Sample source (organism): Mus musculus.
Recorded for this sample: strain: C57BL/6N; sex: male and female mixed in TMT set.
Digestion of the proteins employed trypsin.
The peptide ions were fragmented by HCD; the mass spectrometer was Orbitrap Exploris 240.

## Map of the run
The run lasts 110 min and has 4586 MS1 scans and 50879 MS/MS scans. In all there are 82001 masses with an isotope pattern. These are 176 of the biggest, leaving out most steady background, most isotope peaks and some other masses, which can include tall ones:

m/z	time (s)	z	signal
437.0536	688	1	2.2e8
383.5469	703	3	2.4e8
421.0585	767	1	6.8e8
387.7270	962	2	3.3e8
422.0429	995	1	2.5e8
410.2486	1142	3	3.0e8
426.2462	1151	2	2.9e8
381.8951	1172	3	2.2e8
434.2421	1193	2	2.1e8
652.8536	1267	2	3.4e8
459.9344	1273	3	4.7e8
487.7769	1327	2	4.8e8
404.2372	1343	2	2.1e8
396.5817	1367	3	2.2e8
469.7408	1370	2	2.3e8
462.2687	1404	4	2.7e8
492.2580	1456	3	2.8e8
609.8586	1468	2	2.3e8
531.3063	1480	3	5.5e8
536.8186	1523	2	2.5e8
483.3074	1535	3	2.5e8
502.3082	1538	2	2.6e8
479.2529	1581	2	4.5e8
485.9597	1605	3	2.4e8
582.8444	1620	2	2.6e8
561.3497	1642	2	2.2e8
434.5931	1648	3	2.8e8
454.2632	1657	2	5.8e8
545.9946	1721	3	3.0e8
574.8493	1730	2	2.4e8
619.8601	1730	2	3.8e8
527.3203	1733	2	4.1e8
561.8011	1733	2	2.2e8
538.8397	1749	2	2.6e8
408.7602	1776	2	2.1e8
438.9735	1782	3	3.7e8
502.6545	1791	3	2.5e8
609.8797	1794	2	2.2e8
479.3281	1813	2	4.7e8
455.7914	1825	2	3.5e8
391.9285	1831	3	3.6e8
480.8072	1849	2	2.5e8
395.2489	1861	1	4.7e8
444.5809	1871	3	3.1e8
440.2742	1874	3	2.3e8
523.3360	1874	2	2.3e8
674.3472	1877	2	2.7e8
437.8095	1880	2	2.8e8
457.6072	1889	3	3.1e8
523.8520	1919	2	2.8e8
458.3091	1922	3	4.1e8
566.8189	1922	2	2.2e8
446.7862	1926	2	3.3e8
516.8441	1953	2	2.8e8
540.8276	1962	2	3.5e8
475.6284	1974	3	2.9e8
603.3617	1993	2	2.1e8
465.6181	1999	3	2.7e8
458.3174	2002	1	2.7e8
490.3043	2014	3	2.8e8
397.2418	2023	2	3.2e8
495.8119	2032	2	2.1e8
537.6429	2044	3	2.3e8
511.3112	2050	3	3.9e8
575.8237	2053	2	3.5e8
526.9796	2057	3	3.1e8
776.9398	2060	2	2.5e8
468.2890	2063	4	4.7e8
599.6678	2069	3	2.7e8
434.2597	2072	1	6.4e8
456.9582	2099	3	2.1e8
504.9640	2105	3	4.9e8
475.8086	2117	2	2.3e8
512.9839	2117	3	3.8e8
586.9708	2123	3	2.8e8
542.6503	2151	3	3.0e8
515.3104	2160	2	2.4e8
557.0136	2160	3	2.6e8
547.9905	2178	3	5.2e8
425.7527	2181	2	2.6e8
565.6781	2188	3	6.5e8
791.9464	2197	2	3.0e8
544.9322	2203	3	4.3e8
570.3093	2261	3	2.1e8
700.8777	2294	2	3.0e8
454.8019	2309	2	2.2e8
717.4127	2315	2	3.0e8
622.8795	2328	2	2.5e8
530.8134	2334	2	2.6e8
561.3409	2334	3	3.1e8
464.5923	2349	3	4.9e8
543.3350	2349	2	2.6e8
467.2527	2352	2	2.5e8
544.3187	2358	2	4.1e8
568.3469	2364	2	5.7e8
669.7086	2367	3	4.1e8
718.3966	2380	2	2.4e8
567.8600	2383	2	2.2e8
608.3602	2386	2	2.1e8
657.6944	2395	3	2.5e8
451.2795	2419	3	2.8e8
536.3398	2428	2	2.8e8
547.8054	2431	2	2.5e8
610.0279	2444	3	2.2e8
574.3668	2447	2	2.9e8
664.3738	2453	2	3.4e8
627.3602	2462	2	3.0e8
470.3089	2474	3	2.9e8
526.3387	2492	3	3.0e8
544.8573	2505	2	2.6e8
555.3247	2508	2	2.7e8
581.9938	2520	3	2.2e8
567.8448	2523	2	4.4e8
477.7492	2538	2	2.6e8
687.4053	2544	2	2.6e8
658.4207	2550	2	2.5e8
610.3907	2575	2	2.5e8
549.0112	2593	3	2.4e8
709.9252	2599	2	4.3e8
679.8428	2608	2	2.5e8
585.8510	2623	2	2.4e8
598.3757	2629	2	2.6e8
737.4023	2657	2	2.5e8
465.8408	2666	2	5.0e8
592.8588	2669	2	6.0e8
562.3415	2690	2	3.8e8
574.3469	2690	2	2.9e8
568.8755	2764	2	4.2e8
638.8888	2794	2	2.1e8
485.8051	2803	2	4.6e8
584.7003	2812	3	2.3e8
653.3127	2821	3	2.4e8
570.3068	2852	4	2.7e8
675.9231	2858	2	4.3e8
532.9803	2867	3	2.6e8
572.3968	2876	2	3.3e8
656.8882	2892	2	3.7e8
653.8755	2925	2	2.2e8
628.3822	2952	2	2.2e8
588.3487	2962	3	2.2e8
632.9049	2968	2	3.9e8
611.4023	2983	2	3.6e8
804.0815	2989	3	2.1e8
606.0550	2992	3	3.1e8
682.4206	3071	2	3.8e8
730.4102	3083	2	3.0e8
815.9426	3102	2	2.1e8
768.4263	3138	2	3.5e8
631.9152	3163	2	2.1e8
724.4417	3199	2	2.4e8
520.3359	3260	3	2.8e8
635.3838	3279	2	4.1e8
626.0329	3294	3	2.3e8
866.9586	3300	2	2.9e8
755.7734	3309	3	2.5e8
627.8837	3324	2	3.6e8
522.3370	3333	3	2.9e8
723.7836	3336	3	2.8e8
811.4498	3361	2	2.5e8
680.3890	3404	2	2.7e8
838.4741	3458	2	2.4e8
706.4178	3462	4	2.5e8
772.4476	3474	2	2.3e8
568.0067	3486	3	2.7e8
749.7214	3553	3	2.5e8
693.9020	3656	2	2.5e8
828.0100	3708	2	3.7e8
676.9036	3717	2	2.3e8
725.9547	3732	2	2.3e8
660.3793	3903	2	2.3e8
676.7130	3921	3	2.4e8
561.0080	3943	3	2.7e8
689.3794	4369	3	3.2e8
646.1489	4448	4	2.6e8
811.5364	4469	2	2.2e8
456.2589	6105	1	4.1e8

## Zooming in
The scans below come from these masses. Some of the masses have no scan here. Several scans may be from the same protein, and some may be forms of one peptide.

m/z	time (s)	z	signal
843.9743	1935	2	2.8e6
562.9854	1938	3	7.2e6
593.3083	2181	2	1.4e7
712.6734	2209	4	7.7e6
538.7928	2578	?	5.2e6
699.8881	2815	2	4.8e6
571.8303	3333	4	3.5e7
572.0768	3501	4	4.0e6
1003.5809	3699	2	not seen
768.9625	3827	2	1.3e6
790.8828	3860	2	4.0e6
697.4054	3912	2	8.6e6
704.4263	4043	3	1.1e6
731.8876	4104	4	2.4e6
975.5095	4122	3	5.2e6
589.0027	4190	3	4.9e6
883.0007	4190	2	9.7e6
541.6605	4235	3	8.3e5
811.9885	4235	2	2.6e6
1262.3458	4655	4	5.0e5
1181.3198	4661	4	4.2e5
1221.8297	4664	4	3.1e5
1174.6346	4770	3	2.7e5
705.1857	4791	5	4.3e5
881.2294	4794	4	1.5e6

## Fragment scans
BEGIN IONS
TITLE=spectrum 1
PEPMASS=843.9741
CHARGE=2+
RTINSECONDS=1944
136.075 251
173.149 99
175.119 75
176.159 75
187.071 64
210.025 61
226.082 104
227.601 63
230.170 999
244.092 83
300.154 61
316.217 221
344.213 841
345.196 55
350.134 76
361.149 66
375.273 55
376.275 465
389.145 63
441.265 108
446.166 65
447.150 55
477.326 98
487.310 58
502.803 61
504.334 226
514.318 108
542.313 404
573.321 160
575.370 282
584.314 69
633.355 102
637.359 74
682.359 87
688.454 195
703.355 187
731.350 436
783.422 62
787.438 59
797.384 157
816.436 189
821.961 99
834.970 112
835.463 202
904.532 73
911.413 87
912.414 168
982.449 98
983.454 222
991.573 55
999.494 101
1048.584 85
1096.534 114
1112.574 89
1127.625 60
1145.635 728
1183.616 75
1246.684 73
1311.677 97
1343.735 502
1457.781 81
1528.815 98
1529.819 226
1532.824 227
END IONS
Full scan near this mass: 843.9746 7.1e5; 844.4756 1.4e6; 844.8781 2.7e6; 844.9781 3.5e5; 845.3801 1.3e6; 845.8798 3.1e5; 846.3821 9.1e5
Matches:
- (tmt)-NPTPGSSELAQK(tmt) (0.99)
Fragment assignments: 230.170 -> intact tag, 316.217 -> a1, 344.213 -> b1, 376.275 -> y1, 441.265 -> b2, 487.310 -> y2-NH3, 504.334 -> y2, 514.318 -> a3, 542.313 -> b3, 573.321 -> y9²⁺, 575.370 -> y3, 688.454 -> y4, 783.422 -> b6, 834.970 -> parent-H2O²⁺, 835.463 -> parent-NH3²⁺, 904.532 -> y6, 999.494 -> b8, 1048.584 -> y8, 1112.574 -> b9, 1127.625 -> y9-H2O, 1145.635 -> y9, 1183.616 -> b10, 1246.684 -> y10, 1311.677 -> b11, 1343.735 -> y11

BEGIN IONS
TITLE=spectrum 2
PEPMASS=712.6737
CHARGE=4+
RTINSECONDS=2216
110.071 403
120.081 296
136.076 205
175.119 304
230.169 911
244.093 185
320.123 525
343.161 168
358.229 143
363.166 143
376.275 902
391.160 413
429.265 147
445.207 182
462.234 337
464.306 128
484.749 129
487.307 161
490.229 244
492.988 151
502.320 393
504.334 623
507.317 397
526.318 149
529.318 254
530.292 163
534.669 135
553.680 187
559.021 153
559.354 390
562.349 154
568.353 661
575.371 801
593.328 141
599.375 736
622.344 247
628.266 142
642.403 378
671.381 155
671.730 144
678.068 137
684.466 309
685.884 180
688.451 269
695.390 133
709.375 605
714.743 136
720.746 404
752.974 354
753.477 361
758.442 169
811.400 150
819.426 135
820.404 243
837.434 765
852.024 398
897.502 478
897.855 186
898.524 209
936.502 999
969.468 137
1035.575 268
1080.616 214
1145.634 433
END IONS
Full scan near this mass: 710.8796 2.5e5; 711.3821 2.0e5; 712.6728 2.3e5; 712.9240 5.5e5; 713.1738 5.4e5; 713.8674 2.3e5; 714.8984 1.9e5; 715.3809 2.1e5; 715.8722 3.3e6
Compared with scan 1, the neutral mass is about 1160.73 Da heavier. The peaks in common include scan 1's y1, y2, y3, y4 and y9.
Matches:
- (tmt)-K(tmt)SPVYK(tmt)NPTPGSSELAQK(tmt) (0.90)
Fragment assignments: 136.076 -> Imm-Y, 230.169 -> intact tag, 343.161 -> int(TPGS), 376.275 -> y1, 464.306 -> b6³⁺, 487.307 -> y2-NH3, 502.320 -> b7³⁺, 504.334 -> y2, 534.669 -> b8³⁺, 568.353 -> b9³⁺, 575.371 -> y3, 688.451 -> y4, 720.746 -> b14³⁺, 752.974 -> b7²⁺, 753.477 -> b7²⁺ 13C, 758.442 -> b15³⁺, 852.024 -> b9²⁺, 1080.616 -> b14²⁺, 1145.634 -> y9

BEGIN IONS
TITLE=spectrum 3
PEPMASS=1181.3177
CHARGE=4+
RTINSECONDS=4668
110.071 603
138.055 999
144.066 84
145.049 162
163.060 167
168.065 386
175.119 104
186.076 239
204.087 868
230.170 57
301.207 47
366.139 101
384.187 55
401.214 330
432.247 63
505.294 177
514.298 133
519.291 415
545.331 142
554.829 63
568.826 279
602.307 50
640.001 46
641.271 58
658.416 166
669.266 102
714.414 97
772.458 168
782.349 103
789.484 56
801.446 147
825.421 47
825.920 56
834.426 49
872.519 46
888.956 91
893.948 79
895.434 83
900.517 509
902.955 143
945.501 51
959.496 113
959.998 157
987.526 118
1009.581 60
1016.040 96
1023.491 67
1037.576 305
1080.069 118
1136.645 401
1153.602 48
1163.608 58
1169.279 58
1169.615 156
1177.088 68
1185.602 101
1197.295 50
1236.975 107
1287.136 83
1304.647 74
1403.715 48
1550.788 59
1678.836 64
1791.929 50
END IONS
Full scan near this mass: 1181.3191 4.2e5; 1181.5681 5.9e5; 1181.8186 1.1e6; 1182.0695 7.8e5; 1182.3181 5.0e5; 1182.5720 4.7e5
Matches:
- (tmt)-AMLLNQHVPMESSHLLQFVN(HexNAc2Hex5)WSSLLPER (0.90)
Fragment assignments: 110.071 -> Imm-H, 138.055 -> HexNAc fragment oxonium, 144.066 -> HexNAc fragment oxonium, 168.065 -> HexNAc-2H2O oxonium, 175.119 -> y1, 186.076 -> HexNAc-H2O oxonium, 204.087 -> HexNAc oxonium, 230.170 -> intact tag, 301.207 -> b1, 366.139 -> HexHexNAc oxonium, 384.187 -> y3-NH3, 401.214 -> y3, 432.247 -> b2, 514.298 -> y4, 519.291 -> b7²⁺, 545.331 -> b3, 568.826 -> b8²⁺, 602.307 -> b14³⁺, 640.001 -> b15³⁺, 658.416 -> b4, 669.266 -> int(PMESSH), 714.414 -> y6, 772.458 -> b5, 801.446 -> y7, 825.421 -> b13-H2O²⁺, 825.920 -> b13-NH3²⁺, 834.426 -> b13²⁺, 872.519 -> a6, 893.948 -> b14-H2O²⁺, 900.517 -> b6, 902.955 -> b14²⁺, 959.496 -> b15²⁺, 959.998 -> b15²⁺ 13C, 987.526 -> y8, 1009.581 -> a7, 1016.040 -> b16²⁺, 1037.576 -> b7, 1080.069 -> b17²⁺, 1136.645 -> b8, 1153.602 -> b18²⁺, 1169.279 -> Y0³⁺, 1169.615 -> Y0³⁺ 13C, 1177.088 -> y20-NH3²⁺, 1185.602 -> y20²⁺, 1236.975 -> Y1³⁺

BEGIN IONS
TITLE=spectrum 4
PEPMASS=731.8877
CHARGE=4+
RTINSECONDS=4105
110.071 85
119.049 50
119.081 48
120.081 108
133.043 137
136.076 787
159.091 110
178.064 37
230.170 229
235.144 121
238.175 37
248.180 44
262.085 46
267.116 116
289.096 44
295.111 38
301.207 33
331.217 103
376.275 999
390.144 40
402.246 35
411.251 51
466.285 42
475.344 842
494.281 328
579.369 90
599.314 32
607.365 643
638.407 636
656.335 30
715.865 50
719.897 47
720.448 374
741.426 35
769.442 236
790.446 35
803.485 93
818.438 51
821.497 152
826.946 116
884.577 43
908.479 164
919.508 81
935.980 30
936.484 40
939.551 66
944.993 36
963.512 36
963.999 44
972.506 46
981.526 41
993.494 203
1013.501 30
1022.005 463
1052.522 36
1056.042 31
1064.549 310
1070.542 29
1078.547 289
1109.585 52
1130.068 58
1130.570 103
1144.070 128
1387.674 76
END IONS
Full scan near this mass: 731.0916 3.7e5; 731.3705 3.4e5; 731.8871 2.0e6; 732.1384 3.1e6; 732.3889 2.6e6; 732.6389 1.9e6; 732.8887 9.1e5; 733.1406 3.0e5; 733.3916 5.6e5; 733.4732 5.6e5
Matches:
- (tmt)-TYIITC(cam)QYDVLRDDGLMYVK(tmt) (0.99)
Fragment assignments: 133.043 -> Imm-C(cam), 136.076 -> Imm-Y, 230.170 -> intact tag, 238.175 -> y2²⁺, 262.085 -> int(TC(cam)), 267.116 -> int(MY-CO), 289.096 -> int(C(cam)Q), 295.111 -> int(MY), 331.217 -> b1, 376.275 -> y1, 390.144 -> int(TC(cam)Q), 466.285 -> a2, 475.344 -> y2, 494.281 -> b2, 579.369 -> a3, 607.365 -> b3, 638.407 -> y3, 719.897 -> y10²⁺, 720.448 -> b4, 769.442 -> y4, 803.485 -> b5-H2O, 818.438 -> y12-NH3²⁺, 821.497 -> b5, 826.946 -> y12²⁺, 908.479 -> y13²⁺, 935.980 -> b13²⁺, 936.484 -> b13²⁺ 13C, 939.551 -> y6, 963.512 -> b6-H2O, 963.999 -> y14-NH3²⁺, 972.506 -> y14²⁺, 981.526 -> b6, 993.494 -> b14²⁺, 1013.501 -> b15-NH3²⁺, 1022.005 -> b15²⁺, 1052.522 -> y15²⁺, 1078.547 -> b16²⁺, 1109.585 -> b7, 1144.070 -> b17²⁺, 1387.674 -> b9

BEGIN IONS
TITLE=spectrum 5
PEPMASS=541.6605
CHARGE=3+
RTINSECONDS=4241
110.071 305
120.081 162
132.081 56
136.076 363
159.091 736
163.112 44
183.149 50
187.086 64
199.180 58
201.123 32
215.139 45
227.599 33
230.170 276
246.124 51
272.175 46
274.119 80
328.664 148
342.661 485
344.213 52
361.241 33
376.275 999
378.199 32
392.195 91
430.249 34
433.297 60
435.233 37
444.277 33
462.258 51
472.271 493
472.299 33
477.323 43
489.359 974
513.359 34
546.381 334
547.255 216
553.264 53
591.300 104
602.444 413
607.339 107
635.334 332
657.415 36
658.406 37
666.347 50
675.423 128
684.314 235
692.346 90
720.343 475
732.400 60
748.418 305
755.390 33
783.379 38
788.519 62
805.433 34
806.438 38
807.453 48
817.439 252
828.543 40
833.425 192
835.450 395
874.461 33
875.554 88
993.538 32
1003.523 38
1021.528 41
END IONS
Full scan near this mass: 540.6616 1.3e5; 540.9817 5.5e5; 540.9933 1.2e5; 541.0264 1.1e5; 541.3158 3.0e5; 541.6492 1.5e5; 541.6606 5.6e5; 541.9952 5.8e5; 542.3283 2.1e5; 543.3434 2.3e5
Matches:
- (tmt)-NQYLSWLIK(tmt) (0.99)
Fragment assignments: 136.076 -> Imm-Y, 159.091 -> Imm-W, 201.123 -> int(LS), 230.170 -> intact tag, 246.124 -> int(SW-CO), 274.119 -> int(SW), 344.213 -> b1, 376.275 -> y1, 444.277 -> a2, 472.271 -> b2, 489.359 -> y2, 602.444 -> y3, 607.339 -> a3, 635.334 -> b3, 748.418 -> b4, 788.519 -> y4, 807.453 -> a5, 817.439 -> b5-H2O, 835.450 -> b5, 875.554 -> y5, 993.538 -> a6, 1003.523 -> b6-H2O, 1021.528 -> b6

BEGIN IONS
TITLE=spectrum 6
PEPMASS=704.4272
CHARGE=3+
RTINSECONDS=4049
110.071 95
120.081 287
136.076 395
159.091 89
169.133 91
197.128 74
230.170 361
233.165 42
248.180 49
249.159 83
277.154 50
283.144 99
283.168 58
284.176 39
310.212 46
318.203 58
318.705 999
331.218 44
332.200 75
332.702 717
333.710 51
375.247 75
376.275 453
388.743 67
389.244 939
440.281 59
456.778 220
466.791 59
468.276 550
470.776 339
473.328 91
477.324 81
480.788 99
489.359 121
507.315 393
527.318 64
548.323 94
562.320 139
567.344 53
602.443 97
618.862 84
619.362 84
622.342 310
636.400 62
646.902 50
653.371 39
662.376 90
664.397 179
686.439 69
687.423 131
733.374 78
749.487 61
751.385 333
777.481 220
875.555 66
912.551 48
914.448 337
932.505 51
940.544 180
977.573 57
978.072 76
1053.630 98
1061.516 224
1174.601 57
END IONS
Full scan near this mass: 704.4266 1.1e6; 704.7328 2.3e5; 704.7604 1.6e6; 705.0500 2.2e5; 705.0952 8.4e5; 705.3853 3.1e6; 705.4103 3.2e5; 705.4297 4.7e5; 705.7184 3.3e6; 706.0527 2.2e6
Against scan 5, this peptide measures about 488.30 Da heavier. Recurring here: scan 5's y1, y2, y3 and y5.
Matches:
- (tmt)-MK(tmt)NQYLSWLIK(tmt) (0.99)
Fragment assignments: 136.076 -> Imm-Y, 159.091 -> Imm-W, 230.170 -> intact tag, 376.275 -> y1, 480.788 -> b4²⁺, 489.359 -> y2, 562.320 -> b5²⁺, 567.344 -> y7-H2O²⁺, 602.443 -> y3, 618.862 -> b6²⁺, 619.362 -> b6²⁺ 13C, 653.371 -> b7-H2O²⁺, 662.376 -> b7²⁺, 875.555 -> y5
Looks chimeric with: (tmt)-THPVLYLFYEDMK(tmt) (3+), giving 468.276 -> b2, 507.315 -> y2, 622.342 -> y3, 664.397 -> b4, 751.385 -> y4, 777.481 -> b5, 914.448 -> y5, 940.544 -> b6, 1053.630 -> b7, 1061.516 -> y6, 1174.601 -> y7

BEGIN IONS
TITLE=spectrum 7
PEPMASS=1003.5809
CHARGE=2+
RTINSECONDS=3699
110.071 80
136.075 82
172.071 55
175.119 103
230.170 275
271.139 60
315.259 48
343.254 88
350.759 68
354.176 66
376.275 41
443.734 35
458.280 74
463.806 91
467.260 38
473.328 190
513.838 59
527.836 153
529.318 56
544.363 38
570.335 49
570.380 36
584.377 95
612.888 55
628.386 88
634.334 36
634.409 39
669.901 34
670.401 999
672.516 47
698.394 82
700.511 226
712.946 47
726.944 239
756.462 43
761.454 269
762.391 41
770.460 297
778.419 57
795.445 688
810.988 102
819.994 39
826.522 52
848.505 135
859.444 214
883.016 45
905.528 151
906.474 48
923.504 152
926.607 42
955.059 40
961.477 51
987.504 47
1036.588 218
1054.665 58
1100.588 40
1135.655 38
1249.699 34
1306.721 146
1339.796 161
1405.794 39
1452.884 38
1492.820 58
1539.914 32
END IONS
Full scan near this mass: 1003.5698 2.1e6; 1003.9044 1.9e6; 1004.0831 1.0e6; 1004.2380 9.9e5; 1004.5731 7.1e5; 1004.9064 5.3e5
Matches:
- (tmt)-LDAVVVSTDYGLAPK(tmt) (0.90)
Fragment assignments: 136.075 -> Imm-Y, 230.170 -> intact tag, 315.259 -> a1, 343.254 -> b1, 376.275 -> y1, 458.280 -> b2, 473.328 -> y2, 529.318 -> b3, 544.363 -> y3, 628.386 -> b4, 826.522 -> b6
Looks chimeric with: (tmt)-LK(tmt)PEQLGDISVGNVLQPGAGAIM(ox)AR (3+), giving 175.119 -> y1, 634.334 -> y6, 700.511 -> b2, 762.391 -> y8, 859.444 -> y9, 926.607 -> b4, 987.504 -> y10, 1054.665 -> b5, 1100.588 -> y11, 1339.796 -> b8, 1452.884 -> b9, 1539.914 -> b10

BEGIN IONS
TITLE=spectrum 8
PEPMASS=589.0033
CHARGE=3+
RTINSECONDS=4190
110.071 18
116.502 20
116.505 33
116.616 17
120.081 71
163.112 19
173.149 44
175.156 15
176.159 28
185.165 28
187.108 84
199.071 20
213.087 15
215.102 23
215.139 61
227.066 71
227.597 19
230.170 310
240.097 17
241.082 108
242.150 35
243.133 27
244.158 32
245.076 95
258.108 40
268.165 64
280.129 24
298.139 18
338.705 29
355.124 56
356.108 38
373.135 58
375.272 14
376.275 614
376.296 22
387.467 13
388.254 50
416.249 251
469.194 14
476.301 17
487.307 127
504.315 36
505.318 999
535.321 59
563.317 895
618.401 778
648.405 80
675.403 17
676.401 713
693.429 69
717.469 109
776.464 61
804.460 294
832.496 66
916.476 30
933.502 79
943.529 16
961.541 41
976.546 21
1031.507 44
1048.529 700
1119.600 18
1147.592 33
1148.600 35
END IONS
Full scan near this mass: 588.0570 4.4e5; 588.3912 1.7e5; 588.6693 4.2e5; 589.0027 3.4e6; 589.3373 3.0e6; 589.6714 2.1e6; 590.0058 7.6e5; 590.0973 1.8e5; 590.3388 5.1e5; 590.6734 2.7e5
Matches:
- (tmt)-WFLQEDVLEK(tmt) (0.99)
Fragment assignments: 120.081 -> Imm-F, 187.108 -> int(DV-CO), 215.102 -> int(DV), 215.139 -> int(LE-CO), 227.066 -> int(ED-H2O), 230.170 -> intact tag, 240.097 -> int(QE-H2O), 242.150 -> int(LQ), 243.133 -> int(LE), 244.158 -> y2-H2O²⁺, 245.076 -> int(ED), 258.108 -> int(QE), 355.124 -> int(QED-H2O), 373.135 -> int(QED), 376.275 -> y1, 388.254 -> a1, 416.249 -> b1, 487.307 -> y2-H2O, 505.318 -> y2, 535.321 -> a2, 563.317 -> b2, 618.401 -> y3, 648.405 -> a3, 676.401 -> b3, 717.469 -> y4, 776.464 -> a4, 804.460 -> b4, 832.496 -> y5, 916.476 -> b5-NH3, 933.502 -> b5, 943.529 -> y6-H2O, 961.541 -> y6, 1031.507 -> b6-NH3, 1048.529 -> b6, 1119.600 -> a7, 1147.592 -> b7, 1148.600 -> b7 13C

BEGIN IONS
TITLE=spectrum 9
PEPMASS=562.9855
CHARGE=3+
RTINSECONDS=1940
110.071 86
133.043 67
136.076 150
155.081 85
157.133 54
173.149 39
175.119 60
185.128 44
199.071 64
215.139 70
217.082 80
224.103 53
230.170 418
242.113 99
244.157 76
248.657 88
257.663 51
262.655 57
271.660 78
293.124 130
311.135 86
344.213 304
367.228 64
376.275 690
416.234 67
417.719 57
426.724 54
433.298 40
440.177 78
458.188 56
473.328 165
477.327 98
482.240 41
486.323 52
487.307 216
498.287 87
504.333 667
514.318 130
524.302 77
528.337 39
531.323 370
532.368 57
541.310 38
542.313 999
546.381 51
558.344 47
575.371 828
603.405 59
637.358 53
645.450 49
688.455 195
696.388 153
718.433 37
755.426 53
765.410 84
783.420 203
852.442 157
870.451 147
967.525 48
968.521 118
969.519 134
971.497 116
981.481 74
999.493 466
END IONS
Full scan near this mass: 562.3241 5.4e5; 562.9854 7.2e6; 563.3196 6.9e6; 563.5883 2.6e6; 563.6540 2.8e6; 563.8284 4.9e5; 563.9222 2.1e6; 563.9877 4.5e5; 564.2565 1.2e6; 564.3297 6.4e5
The same neutral mass as scan 1, in a different charge state and at about the same time. Recurring here: scan 1's b1, b3, b6, b8, y1, y2, y3 and y4.
Matches:
- (tmt)-NPTPGSSELAQK(tmt) (0.99)
Fragment assignments: 155.081 -> int(PG), 157.133 -> int(LA-CO), 185.128 -> int(LA), 199.071 -> int(SE-H2O), 217.082 -> int(SE), 224.103 -> int(PGS-H2O), 230.170 -> intact tag, 242.113 -> int(PGS), 244.157 -> y2-NH3²⁺, 344.213 -> b1, 376.275 -> y1, 416.234 -> y10³⁺, 458.188 -> int(PGSSE), 486.323 -> y2-H2O, 487.307 -> y2-NH3, 504.333 -> y2, 514.318 -> a3, 524.302 -> b3-H2O, 542.313 -> b3, 558.344 -> y3-NH3, 575.371 -> y3, 688.455 -> y4, 696.388 -> b5, 755.426 -> a6, 765.410 -> b6-H2O, 783.420 -> b6, 852.442 -> b7-H2O, 870.451 -> b7, 971.497 -> a8, 981.481 -> b8-H2O, 999.493 -> b8

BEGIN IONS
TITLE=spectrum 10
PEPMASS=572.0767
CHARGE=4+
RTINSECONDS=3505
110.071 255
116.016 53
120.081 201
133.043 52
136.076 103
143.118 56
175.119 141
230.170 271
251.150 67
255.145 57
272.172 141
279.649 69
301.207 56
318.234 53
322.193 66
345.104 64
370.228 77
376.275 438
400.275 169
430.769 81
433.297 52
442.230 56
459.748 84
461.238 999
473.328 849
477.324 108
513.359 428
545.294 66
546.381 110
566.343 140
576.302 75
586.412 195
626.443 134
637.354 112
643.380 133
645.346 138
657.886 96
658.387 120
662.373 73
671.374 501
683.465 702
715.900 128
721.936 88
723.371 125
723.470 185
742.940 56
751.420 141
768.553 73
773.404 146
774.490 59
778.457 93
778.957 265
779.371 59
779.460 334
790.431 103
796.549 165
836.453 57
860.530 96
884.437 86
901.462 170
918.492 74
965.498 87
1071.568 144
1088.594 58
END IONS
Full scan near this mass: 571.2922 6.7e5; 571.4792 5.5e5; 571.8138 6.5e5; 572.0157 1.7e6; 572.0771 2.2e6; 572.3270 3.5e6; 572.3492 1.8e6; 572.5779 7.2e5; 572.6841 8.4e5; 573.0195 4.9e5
Matches:
- (tmt)-AC(cam)PLLAN(deam)DNILHHLPK(tmt) (0.90)
- (tmt)-AC(cam)PLLANDN(deam)ILHHLPK(tmt) (0.05)
Fragment assignments under the best match: 110.071 -> Imm-H, 133.043 -> Imm-C(cam), 230.170 -> intact tag, 251.150 -> int(LH), 301.207 -> b1, 345.104 -> int(N(deam)DN), 376.275 -> y1, 430.769 -> y5²⁺, 461.238 -> b2, 473.328 -> y2, 586.412 -> y3, 643.380 -> a4, 658.387 -> y9²⁺, 671.374 -> b4, 715.900 -> y10²⁺, 723.470 -> y4, 751.420 -> y11²⁺, 773.404 -> b12-NH3²⁺, 860.530 -> y5

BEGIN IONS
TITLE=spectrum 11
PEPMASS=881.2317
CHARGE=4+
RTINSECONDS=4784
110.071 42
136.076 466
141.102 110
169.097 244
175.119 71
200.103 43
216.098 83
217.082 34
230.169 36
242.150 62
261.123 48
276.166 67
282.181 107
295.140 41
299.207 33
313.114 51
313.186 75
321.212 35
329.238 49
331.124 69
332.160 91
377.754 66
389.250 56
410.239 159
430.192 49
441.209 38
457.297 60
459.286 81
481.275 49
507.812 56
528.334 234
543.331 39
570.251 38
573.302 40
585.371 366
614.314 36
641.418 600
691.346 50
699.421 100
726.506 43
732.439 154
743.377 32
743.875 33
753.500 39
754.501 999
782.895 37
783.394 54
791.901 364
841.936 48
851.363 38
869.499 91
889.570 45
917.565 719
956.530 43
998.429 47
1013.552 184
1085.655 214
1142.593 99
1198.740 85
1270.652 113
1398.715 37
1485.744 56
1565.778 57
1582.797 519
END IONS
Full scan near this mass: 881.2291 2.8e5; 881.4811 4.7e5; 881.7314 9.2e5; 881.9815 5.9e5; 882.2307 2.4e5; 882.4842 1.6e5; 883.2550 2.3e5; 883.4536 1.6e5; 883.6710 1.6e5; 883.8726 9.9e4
Matches:
- (tmt)-VQALIYPALQALDTNVPSQQEGSHFPVLTR (0.99)
Fragment assignments: 110.071 -> Imm-H, 136.076 -> Imm-Y, 141.102 -> int(PA-CO), 169.097 -> int(PA), 175.119 -> y1, 200.103 -> int(QA), 216.098 -> int(TN), 217.082 -> int(DT), 230.169 -> intact tag, 242.150 -> int(LQ), 261.123 -> int(YP), 276.166 -> y2, 282.181 -> int(PAL), 313.114 -> int(DTN-H2O), 313.186 -> int(QAL), 329.238 -> b1, 331.124 -> int(DTN), 332.160 -> int(YPA), 389.250 -> y3, 410.239 -> int(PALQ), 430.192 -> int(DTNV), 441.209 -> int(PSQQ), 457.297 -> b2, 481.275 -> int(PALQA), 528.334 -> b3, 570.251 -> int(PSQQE), 585.371 -> y5, 641.418 -> b4, 691.346 -> y12-NH3²⁺, 726.506 -> a5, 732.439 -> y6, 743.377 -> y13²⁺, 743.875 -> y13²⁺ 13C, 754.501 -> b5, 782.895 -> y14-H2O²⁺, 783.394 -> y14-NH3²⁺, 791.901 -> y14²⁺, 869.499 -> y7, 889.570 -> a6, 917.565 -> b6, 956.530 -> y8, 1013.552 -> y9, 1085.655 -> b8, 1142.593 -> y10, 1198.740 -> b9, 1270.652 -> y11, 1398.715 -> y12, 1485.744 -> y13, 1565.778 -> y14-NH3, 1582.797 -> y14

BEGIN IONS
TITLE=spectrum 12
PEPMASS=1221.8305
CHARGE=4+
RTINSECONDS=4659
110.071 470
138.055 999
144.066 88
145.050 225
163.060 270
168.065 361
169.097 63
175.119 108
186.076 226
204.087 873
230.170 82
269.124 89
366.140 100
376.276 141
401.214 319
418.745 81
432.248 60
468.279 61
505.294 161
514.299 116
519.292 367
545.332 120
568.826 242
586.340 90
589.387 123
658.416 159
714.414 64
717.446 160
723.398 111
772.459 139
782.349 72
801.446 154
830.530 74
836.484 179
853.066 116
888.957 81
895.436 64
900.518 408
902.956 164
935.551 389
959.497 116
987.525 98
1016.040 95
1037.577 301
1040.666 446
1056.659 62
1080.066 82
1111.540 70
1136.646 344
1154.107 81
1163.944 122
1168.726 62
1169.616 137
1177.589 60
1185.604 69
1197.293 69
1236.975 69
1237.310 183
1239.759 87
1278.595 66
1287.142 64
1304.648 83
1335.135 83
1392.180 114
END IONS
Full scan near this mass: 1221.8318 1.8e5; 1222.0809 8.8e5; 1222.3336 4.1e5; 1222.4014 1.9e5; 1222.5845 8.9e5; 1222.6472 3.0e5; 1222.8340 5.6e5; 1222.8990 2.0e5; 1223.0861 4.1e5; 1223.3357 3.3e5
Matches: unknown

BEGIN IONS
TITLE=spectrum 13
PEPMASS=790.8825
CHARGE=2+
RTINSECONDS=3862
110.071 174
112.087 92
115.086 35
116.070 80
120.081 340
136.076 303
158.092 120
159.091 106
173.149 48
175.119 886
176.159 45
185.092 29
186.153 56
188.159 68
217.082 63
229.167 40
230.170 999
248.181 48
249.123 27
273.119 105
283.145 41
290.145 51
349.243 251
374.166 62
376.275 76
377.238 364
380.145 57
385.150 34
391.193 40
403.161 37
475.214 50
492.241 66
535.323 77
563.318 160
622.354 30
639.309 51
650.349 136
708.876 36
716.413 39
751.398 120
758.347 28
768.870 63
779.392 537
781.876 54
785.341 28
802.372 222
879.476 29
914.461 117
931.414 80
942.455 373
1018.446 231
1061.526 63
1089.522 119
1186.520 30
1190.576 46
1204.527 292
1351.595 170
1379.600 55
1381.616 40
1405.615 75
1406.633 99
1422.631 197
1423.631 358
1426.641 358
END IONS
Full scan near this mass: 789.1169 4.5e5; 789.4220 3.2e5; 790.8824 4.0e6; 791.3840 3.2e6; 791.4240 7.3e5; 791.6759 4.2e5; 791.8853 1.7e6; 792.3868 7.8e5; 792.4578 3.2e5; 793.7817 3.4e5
Matches:
- (tmt)-FWSEYFTTDR (0.99)
Fragment assignments: 112.087 -> Imm-R-NH3, 120.081 -> Imm-F, 136.076 -> Imm-Y, 158.092 -> y1-NH3, 159.091 -> Imm-W, 175.119 -> y1, 217.082 -> int(SE), 230.170 -> intact tag, 249.123 -> int(FT), 273.119 -> y2-NH3, 290.145 -> y2, 349.243 -> a1, 374.166 -> y3-NH3, 377.238 -> b1, 380.145 -> int(SEY), 385.150 -> int(WSE-H2O), 391.193 -> y3, 403.161 -> int(WSE), 475.214 -> y4-NH3, 492.241 -> y4, 535.323 -> a2, 563.318 -> b2, 622.354 -> a3, 639.309 -> y5, 650.349 -> b3, 751.398 -> a4, 779.392 -> b4, 781.876 -> parent-H2O²⁺, 785.341 -> y6-NH3, 802.372 -> y6, 914.461 -> a5, 931.414 -> y7, 942.455 -> b5, 1018.446 -> y8, 1061.526 -> a6, 1089.522 -> b6, 1186.520 -> y9-H2O, 1190.576 -> b7, 1204.527 -> y9, 1406.633 -> b9

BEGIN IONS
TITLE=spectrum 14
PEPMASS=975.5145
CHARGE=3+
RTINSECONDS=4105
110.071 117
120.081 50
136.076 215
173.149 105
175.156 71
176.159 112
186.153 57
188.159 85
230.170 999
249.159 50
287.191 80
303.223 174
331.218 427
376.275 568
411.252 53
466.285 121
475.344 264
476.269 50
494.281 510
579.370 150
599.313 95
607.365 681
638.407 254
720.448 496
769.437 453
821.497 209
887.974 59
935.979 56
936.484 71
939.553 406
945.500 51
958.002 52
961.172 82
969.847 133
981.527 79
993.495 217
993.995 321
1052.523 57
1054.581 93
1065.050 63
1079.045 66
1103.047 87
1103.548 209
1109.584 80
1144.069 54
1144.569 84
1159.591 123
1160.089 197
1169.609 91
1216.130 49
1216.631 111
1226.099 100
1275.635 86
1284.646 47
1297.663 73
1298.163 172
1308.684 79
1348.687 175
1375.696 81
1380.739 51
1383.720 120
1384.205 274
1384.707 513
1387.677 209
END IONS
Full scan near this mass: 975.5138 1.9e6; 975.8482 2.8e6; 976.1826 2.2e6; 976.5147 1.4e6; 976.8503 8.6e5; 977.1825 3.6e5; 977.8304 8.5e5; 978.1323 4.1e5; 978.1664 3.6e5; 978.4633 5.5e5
Same neutral mass as scan 4, at another charge and at about the same time. Recurring here: scan 4's b13²⁺, b14²⁺, b17²⁺, y1, y2, y3, y6 and y15²⁺.
Matches:
- (tmt)-TYIITC(cam)QYDVLRDDGLMYVK(tmt) (0.99)
Fragment assignments: 136.076 -> Imm-Y, 230.170 -> intact tag, 303.223 -> a1, 331.218 -> b1, 376.275 -> y1, 466.285 -> a2, 475.344 -> y2, 476.269 -> b2-H2O, 494.281 -> b2, 579.370 -> a3, 607.365 -> b3, 638.407 -> y3, 720.448 -> b4, 821.497 -> b5, 935.979 -> b13²⁺, 936.484 -> b13²⁺ 13C, 939.553 -> y6, 969.847 -> parent-NH3³⁺, 981.527 -> b6, 993.495 -> b14²⁺, 993.995 -> b14²⁺ 13C, 1052.523 -> y15²⁺, 1054.581 -> y7, 1103.047 -> y16²⁺, 1103.548 -> y16²⁺ 13C, 1109.584 -> b7, 1144.069 -> b17²⁺, 1144.569 -> b17²⁺ 13C, 1159.591 -> y17²⁺, 1160.089 -> y17²⁺ 13C, 1169.609 -> y8, 1216.130 -> y18²⁺, 1216.631 -> y18²⁺ 13C, 1297.663 -> y19²⁺, 1298.163 -> y19²⁺ 13C, 1308.684 -> y9-NH3, 1387.677 -> b9

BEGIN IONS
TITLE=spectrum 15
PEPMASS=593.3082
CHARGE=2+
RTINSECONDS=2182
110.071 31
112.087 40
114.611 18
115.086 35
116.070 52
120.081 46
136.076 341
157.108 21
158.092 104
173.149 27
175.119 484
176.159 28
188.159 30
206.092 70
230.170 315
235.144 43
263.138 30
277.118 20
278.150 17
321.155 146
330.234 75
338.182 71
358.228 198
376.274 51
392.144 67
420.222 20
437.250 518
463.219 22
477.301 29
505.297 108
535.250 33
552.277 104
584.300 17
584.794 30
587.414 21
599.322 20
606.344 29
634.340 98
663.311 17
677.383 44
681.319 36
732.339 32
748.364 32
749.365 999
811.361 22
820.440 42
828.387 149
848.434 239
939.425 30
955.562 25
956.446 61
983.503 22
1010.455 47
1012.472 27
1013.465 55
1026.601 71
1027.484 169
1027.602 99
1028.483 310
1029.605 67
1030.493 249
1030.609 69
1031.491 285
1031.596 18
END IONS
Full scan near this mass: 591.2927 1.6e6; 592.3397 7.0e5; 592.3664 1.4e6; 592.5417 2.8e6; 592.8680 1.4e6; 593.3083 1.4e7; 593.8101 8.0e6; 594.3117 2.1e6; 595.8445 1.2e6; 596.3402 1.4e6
Matches:
- (tmt)-QFEDVYR (0.99)
Fragment assignments: 112.087 -> Imm-R-NH3, 120.081 -> Imm-F, 136.076 -> Imm-Y, 157.108 -> y1-H2O, 158.092 -> y1-NH3, 175.119 -> y1, 230.170 -> intact tag, 235.144 -> int(VY-CO), 263.138 -> int(VY), 277.118 -> int(FE), 321.155 -> y2-NH3, 330.234 -> a1, 338.182 -> y2, 358.228 -> b1, 392.144 -> int(FED), 420.222 -> y3-NH3, 437.250 -> y3, 477.301 -> a2, 505.297 -> b2, 535.250 -> y4-NH3, 552.277 -> y4, 584.300 -> parent-H2O²⁺, 584.794 -> parent-NH3²⁺, 606.344 -> a3, 634.340 -> b3, 663.311 -> y5-H2O, 681.319 -> y5, 732.339 -> b4-NH3, 749.365 -> b4, 811.361 -> y6-NH3, 820.440 -> a5, 828.387 -> y6, 848.434 -> b5

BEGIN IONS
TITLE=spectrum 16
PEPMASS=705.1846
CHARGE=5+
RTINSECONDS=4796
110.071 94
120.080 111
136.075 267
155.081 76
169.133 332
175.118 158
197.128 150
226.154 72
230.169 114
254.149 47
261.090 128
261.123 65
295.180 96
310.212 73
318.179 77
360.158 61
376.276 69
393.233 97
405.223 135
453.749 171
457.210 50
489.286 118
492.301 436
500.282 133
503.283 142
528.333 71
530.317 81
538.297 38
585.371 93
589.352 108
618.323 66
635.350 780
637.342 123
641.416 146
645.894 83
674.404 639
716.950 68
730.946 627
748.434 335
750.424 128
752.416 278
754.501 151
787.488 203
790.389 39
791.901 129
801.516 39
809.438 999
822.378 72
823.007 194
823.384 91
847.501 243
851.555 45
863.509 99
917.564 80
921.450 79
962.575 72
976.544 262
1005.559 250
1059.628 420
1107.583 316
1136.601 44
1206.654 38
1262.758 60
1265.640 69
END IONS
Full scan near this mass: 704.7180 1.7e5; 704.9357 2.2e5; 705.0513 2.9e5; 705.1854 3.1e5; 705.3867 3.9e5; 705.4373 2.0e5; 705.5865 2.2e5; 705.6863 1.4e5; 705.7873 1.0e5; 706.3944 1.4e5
Same neutral mass as scan 11, in a different charge state and at about the same time. Shared peaks include scan 11's b3, b4, b5, b6, y1, y5 and y14²⁺.
Matches:
- (tmt)-VQALIYPALQALDTNVPSQQEGSHFPVLTR (0.60)
- none of these (0.40)
Fragment assignments: 110.071 -> Imm-H, 120.080 -> Imm-F, 136.075 -> Imm-Y, 175.118 -> y1, 230.169 -> intact tag, 528.333 -> b3, 585.371 -> y5, 641.416 -> b4, 754.501 -> b5, 791.901 -> y14²⁺, 917.564 -> b6
Looks chimeric with: (tmt)-YVPYGPVMEVLPYLSR (3+), giving 492.301 -> b2, 538.297 -> y4, 589.352 -> b3, 635.350 -> y5, 748.434 -> y6, 752.416 -> b4, 809.438 -> b5, 847.501 -> y7, 976.544 -> y8, 1005.559 -> b7, 1107.583 -> y9, 1136.601 -> b8, 1206.654 -> y10, 1265.640 -> b9

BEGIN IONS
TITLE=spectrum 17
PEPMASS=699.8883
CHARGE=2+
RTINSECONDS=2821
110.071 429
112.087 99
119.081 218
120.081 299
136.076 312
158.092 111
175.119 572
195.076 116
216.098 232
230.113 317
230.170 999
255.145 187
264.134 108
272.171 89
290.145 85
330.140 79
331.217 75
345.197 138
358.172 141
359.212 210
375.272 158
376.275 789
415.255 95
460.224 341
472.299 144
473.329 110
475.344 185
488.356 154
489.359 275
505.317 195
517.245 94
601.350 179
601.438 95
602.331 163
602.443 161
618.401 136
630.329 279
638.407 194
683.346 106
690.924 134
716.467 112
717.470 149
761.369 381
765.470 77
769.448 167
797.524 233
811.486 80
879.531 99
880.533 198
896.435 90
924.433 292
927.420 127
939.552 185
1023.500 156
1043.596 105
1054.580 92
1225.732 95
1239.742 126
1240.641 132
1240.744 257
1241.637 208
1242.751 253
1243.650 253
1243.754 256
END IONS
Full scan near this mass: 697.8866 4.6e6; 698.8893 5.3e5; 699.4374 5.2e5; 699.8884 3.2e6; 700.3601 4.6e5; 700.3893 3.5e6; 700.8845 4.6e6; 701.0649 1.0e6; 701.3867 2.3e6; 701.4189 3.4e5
Compared with scan 14, this peptide measures about 1525.76 Da lighter. Recurring here: scan 14's y1, y2, y3, y6 and y7.
Matches:
- (tmt)-DDGLMYVK(tmt) (0.99)
Fragment assignments: 136.076 -> Imm-Y, 230.170 -> intact tag, 345.197 -> b1, 376.275 -> y1, 460.224 -> b2, 475.344 -> y2, 517.245 -> b3, 602.331 -> a4, 630.329 -> b4, 638.407 -> y3, 761.369 -> b5, 769.448 -> y4, 896.435 -> a6, 924.433 -> b6, 939.552 -> y6, 1023.500 -> b7, 1054.580 -> y7

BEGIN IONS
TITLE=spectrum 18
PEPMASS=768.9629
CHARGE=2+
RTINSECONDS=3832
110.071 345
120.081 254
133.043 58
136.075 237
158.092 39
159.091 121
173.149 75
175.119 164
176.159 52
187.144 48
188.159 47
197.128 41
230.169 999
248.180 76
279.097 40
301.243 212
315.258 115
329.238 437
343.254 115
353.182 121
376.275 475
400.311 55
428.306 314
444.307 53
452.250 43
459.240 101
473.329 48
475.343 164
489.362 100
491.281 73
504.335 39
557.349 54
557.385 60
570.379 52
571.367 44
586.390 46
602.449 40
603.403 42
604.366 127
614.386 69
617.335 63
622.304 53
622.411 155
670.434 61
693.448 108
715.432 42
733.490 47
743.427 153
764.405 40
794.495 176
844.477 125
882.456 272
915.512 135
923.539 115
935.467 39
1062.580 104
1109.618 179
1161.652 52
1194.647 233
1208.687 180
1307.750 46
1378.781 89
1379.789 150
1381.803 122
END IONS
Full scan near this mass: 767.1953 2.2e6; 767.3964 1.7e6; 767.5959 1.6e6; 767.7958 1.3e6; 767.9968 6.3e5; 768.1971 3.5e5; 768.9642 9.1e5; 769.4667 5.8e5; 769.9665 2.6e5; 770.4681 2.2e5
Matches:
- (tmt)-VVWETAFVK(tmt) (0.99)
Fragment assignments: 120.081 -> Imm-F, 159.091 -> Imm-W, 230.169 -> intact tag, 301.243 -> a1, 329.238 -> b1, 376.275 -> y1, 400.311 -> a2, 428.306 -> b2, 475.343 -> y2, 586.390 -> a3, 614.386 -> b3, 622.411 -> y3, 693.448 -> y4, 715.432 -> a4, 743.427 -> b4, 794.495 -> y5, 844.477 -> b5, 915.512 -> b6, 923.539 -> y6, 1062.580 -> b7, 1109.618 -> y7, 1161.652 -> b8, 1208.687 -> y8

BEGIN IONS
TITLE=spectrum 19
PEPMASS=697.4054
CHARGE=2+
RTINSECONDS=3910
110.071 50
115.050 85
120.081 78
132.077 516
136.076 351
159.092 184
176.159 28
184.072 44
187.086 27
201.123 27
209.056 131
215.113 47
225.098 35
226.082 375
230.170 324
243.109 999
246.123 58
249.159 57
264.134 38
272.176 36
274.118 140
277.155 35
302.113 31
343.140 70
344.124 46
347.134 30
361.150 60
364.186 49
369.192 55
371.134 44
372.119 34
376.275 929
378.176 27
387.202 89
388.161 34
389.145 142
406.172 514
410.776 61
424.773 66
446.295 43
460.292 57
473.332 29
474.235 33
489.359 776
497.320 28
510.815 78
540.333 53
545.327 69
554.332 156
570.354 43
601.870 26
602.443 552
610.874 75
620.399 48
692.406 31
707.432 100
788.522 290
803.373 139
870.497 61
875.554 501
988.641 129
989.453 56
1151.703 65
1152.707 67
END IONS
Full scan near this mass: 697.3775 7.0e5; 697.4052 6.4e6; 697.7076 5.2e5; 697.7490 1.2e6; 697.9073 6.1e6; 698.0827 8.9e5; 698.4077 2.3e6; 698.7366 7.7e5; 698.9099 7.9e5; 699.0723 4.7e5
Against scan 5, the neutral mass is about 229.16 Da lighter. The peaks in common include scan 5's y1, y2, y3, y4 and y5. Moved by the same mass: scan 5's b2 to 243.109, b3 to 406.172.
Matches:
- NQYLSWLIK(tmt) (0.99)
Fragment assignments: 136.076 -> Imm-Y, 159.092 -> Imm-W, 201.123 -> int(LS), 215.113 -> a2, 225.098 -> b2-H2O, 226.082 -> b2-NH3, 230.170 -> intact tag, 243.109 -> b2, 246.123 -> int(SW-CO), 249.159 -> int(YL-CO), 274.118 -> int(SW), 277.155 -> int(YL), 364.186 -> int(YLS), 369.192 -> int(LSW-H2O), 376.275 -> y1, 378.176 -> a3, 387.202 -> int(LSW), 388.161 -> b3-H2O, 389.145 -> b3-NH3, 406.172 -> b3, 489.359 -> y2, 602.443 -> y3, 788.522 -> y4, 875.554 -> y5, 988.641 -> y6, 1151.703 -> y7, 1152.707 -> y7 13C

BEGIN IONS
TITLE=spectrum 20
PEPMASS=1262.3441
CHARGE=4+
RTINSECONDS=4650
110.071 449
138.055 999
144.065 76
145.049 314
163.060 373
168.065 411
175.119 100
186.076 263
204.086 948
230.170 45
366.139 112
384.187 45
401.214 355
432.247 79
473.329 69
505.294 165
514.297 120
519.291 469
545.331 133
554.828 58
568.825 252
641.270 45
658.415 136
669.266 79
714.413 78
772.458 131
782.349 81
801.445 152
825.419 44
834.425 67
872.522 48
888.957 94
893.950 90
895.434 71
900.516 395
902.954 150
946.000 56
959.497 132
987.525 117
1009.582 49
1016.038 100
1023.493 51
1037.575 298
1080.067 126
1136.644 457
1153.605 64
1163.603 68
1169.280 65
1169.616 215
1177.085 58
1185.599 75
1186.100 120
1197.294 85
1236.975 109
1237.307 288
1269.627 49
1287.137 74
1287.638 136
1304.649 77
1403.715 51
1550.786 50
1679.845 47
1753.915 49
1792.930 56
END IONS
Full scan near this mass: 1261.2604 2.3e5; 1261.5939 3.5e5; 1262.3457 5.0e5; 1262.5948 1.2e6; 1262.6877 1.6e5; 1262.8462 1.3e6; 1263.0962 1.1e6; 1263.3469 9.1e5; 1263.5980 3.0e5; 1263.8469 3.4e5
Matches:
- (tmt)-AMLLNQHVPMESSHLLQFVN(HexNAc2Hex7)WSSLLPER (0.90)
Fragment assignments: 110.071 -> Imm-H, 138.055 -> HexNAc fragment oxonium, 144.065 -> HexNAc fragment oxonium, 168.065 -> HexNAc-2H2O oxonium, 175.119 -> y1, 186.076 -> HexNAc-H2O oxonium, 204.086 -> HexNAc oxonium, 230.170 -> intact tag, 366.139 -> HexHexNAc oxonium, 384.187 -> y3-NH3, 401.214 -> y3, 432.247 -> b2, 514.297 -> y4, 519.291 -> b7²⁺, 545.331 -> b3, 568.825 -> b8²⁺, 658.415 -> b4, 669.266 -> int(PMESSH), 714.413 -> y6, 772.458 -> b5, 801.445 -> y7, 825.419 -> b13-H2O²⁺, 834.425 -> b13²⁺, 872.522 -> a6, 893.950 -> b14-H2O²⁺, 900.516 -> b6, 902.954 -> b14²⁺, 959.497 -> b15²⁺, 987.525 -> y8, 1009.582 -> a7, 1016.038 -> b16²⁺, 1037.575 -> b7, 1080.067 -> b17²⁺, 1136.644 -> b8, 1153.605 -> b18²⁺, 1169.280 -> Y0³⁺, 1169.616 -> Y0³⁺ 13C, 1177.085 -> y20-NH3²⁺, 1185.599 -> y20²⁺, 1186.100 -> y20²⁺ 13C, 1236.975 -> Y1³⁺, 1237.307 -> Y1³⁺ 13C

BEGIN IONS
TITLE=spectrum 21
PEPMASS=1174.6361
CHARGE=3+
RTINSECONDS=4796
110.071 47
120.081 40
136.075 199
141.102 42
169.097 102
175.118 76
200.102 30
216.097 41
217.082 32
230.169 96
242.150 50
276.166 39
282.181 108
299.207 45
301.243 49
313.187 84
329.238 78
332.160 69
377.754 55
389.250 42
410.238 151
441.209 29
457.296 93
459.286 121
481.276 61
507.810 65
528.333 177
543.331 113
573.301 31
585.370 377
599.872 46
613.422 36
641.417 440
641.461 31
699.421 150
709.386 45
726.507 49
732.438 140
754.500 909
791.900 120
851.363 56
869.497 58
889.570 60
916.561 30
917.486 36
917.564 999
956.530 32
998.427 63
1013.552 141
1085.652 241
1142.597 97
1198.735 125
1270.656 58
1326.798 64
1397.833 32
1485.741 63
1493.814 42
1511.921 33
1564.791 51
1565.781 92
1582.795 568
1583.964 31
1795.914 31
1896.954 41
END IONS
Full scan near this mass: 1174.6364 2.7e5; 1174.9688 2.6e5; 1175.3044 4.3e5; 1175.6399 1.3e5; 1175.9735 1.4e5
Same neutral mass as scan 11, at another charge and at about the same time. The peaks in common include that scan's y7, y8, y9, y10, y11, y13, y14 and y14²⁺.
Matches:
- (tmt)-VQALIYPALQALDTNVPSQQEGSHFPVLTR (0.99)
Fragment assignments: 110.071 -> Imm-H, 120.081 -> Imm-F, 136.075 -> Imm-Y, 141.102 -> int(PA-CO), 169.097 -> int(PA), 175.118 -> y1, 200.102 -> int(QA), 216.097 -> int(TN), 217.082 -> int(DT), 230.169 -> intact tag, 242.150 -> int(LQ), 276.166 -> y2, 282.181 -> int(PAL), 301.243 -> a1, 313.187 -> int(QAL), 329.238 -> b1, 332.160 -> int(YPA), 389.250 -> y3, 410.238 -> int(PALQ), 441.209 -> int(PSQQ), 457.296 -> b2, 481.276 -> int(PALQA), 528.333 -> b3, 585.370 -> y5, 613.422 -> a4, 641.417 -> b4, 726.507 -> a5, 732.438 -> y6, 754.500 -> b5, 791.900 -> y14²⁺, 869.497 -> y7, 889.570 -> a6, 917.564 -> b6, 956.530 -> y8, 1013.552 -> y9, 1085.652 -> b8, 1142.597 -> y10, 1198.735 -> b9, 1270.656 -> y11, 1326.798 -> b10, 1397.833 -> b11, 1485.741 -> y13, 1564.791 -> y14-H2O, 1565.781 -> y14-NH3, 1582.795 -> y14, 1795.914 -> y16, 1896.954 -> y17

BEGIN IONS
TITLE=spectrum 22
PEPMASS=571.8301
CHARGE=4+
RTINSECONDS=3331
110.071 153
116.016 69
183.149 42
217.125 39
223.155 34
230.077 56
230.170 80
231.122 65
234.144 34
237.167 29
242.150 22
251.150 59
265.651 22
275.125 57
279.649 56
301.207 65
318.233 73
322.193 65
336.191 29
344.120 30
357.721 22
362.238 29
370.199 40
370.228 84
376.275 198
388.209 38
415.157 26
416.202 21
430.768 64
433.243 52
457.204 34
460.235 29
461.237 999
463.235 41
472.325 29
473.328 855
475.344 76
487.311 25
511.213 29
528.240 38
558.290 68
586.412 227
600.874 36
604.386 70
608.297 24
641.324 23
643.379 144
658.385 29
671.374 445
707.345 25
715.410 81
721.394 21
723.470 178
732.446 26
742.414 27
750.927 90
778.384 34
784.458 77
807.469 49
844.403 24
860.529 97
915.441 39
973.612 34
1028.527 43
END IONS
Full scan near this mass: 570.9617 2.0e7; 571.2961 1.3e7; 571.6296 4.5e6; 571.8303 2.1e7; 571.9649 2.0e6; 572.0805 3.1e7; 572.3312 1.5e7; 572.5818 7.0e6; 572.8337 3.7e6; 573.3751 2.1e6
Relative to scan 10, this peptide measures about 0.99 Da lighter. Shared peaks include that scan's b4, y1, y2, y3, y4, y5, y5²⁺ and y9²⁺. Moved by the same mass, divided by the ion's charge: scan 10's y10²⁺ to 715.410, y11²⁺ to 750.927.
Matches:
- (tmt)-AC(cam)PLLANDNILHHLPK(tmt) (0.99)
Fragment assignments: 110.071 -> Imm-H, 223.155 -> int(LH-CO), 230.077 -> int(ND), 230.170 -> intact tag, 237.167 -> y2²⁺, 251.150 -> int(LH), 275.125 -> int(HH), 301.207 -> b1, 344.120 -> int(NDN), 362.238 -> y4²⁺, 376.275 -> y1, 388.209 -> int(LHH), 415.157 -> int(ANDN), 430.768 -> y5²⁺, 433.243 -> a2, 457.204 -> int(NDNI), 461.237 -> b2, 473.328 -> y2, 487.311 -> y6²⁺, 558.290 -> b3, 586.412 -> y3, 600.874 -> y8²⁺, 643.379 -> a4, 658.385 -> y9²⁺, 671.374 -> b4, 715.410 -> y10²⁺, 723.470 -> y4, 742.414 -> y11-NH3²⁺, 750.927 -> y11²⁺, 784.458 -> b5, 807.469 -> y12²⁺, 860.529 -> y5, 973.612 -> y6

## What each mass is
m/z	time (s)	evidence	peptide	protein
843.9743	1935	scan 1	(tmt)-NPTPGSSELAQK(tmt)	Aadac
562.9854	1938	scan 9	(tmt)-NPTPGSSELAQK(tmt)	Aadac
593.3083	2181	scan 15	(tmt)-QFEDVYR	Aadac
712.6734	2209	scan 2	(tmt)-K(tmt)SPVYK(tmt)NPTPGSSELAQK(tmt)	Aadac
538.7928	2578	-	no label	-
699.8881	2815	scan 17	(tmt)-DDGLMYVK(tmt)	Aadac
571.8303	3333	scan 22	(tmt)-AC(cam)PLLANDNILHHLPK(tmt)	Aadac
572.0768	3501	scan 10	(tmt)-AC(cam)PLLAN(deam)DNILHHLPK(tmt) (site uncertain)	Aadac
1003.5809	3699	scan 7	(tmt)-LDAVVVSTDYGLAPK(tmt)	Aadac
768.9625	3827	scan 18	(tmt)-VVWETAFVK(tmt)	Aadac
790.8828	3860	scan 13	(tmt)-FWSEYFTTDR	Aadac
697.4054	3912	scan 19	NQYLSWLIK(tmt)	Aadac
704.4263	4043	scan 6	(tmt)-MK(tmt)NQYLSWLIK(tmt)	Aadac
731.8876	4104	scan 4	(tmt)-TYIITC(cam)QYDVLRDDGLMYVK(tmt)	Aadac
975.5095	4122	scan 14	(tmt)-TYIITC(cam)QYDVLRDDGLMYVK(tmt)	Aadac
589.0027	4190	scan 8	(tmt)-WFLQEDVLEK(tmt)	Aadac
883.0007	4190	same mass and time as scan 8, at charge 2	(tmt)-WFLQEDVLEK(tmt)	Aadac
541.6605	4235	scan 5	(tmt)-NQYLSWLIK(tmt)	Aadac
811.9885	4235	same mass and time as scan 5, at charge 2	(tmt)-NQYLSWLIK(tmt)	Aadac
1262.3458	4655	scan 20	(tmt)-AMLLNQHVPMESSHLLQFVN(HexNAc2Hex7)WSSLLPER	Aadac
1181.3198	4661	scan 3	(tmt)-AMLLNQHVPMESSHLLQFVN(HexNAc2Hex5)WSSLLPER	Aadac
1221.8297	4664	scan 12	no label	-
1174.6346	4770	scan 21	(tmt)-VQALIYPALQALDTNVPSQQEGSHFPVLTR	Aadac
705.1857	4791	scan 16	(tmt)-VQALIYPALQALDTNVPSQQEGSHFPVLTR (uncertain)	Aadac, if the peptide is right
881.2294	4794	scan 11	(tmt)-VQALIYPALQALDTNVPSQQEGSHFPVLTR	Aadac

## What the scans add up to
- Scans 1, 2, 3, 4, 5, 6, 7, 8, 9, 10, 11, 13, 14, 15, 17, 18, 19, 20, 21 and 22: 14 peptides of Arylacetamide deacetylase (Aadac, Q99PG0). These scans cover residues 32-40, 135-149, 155-161, 165-174, 213-242, 248-257, 262-289, 292-309, 318-353 and 386-396 of its 398 residues. Scan 16 may belong here too.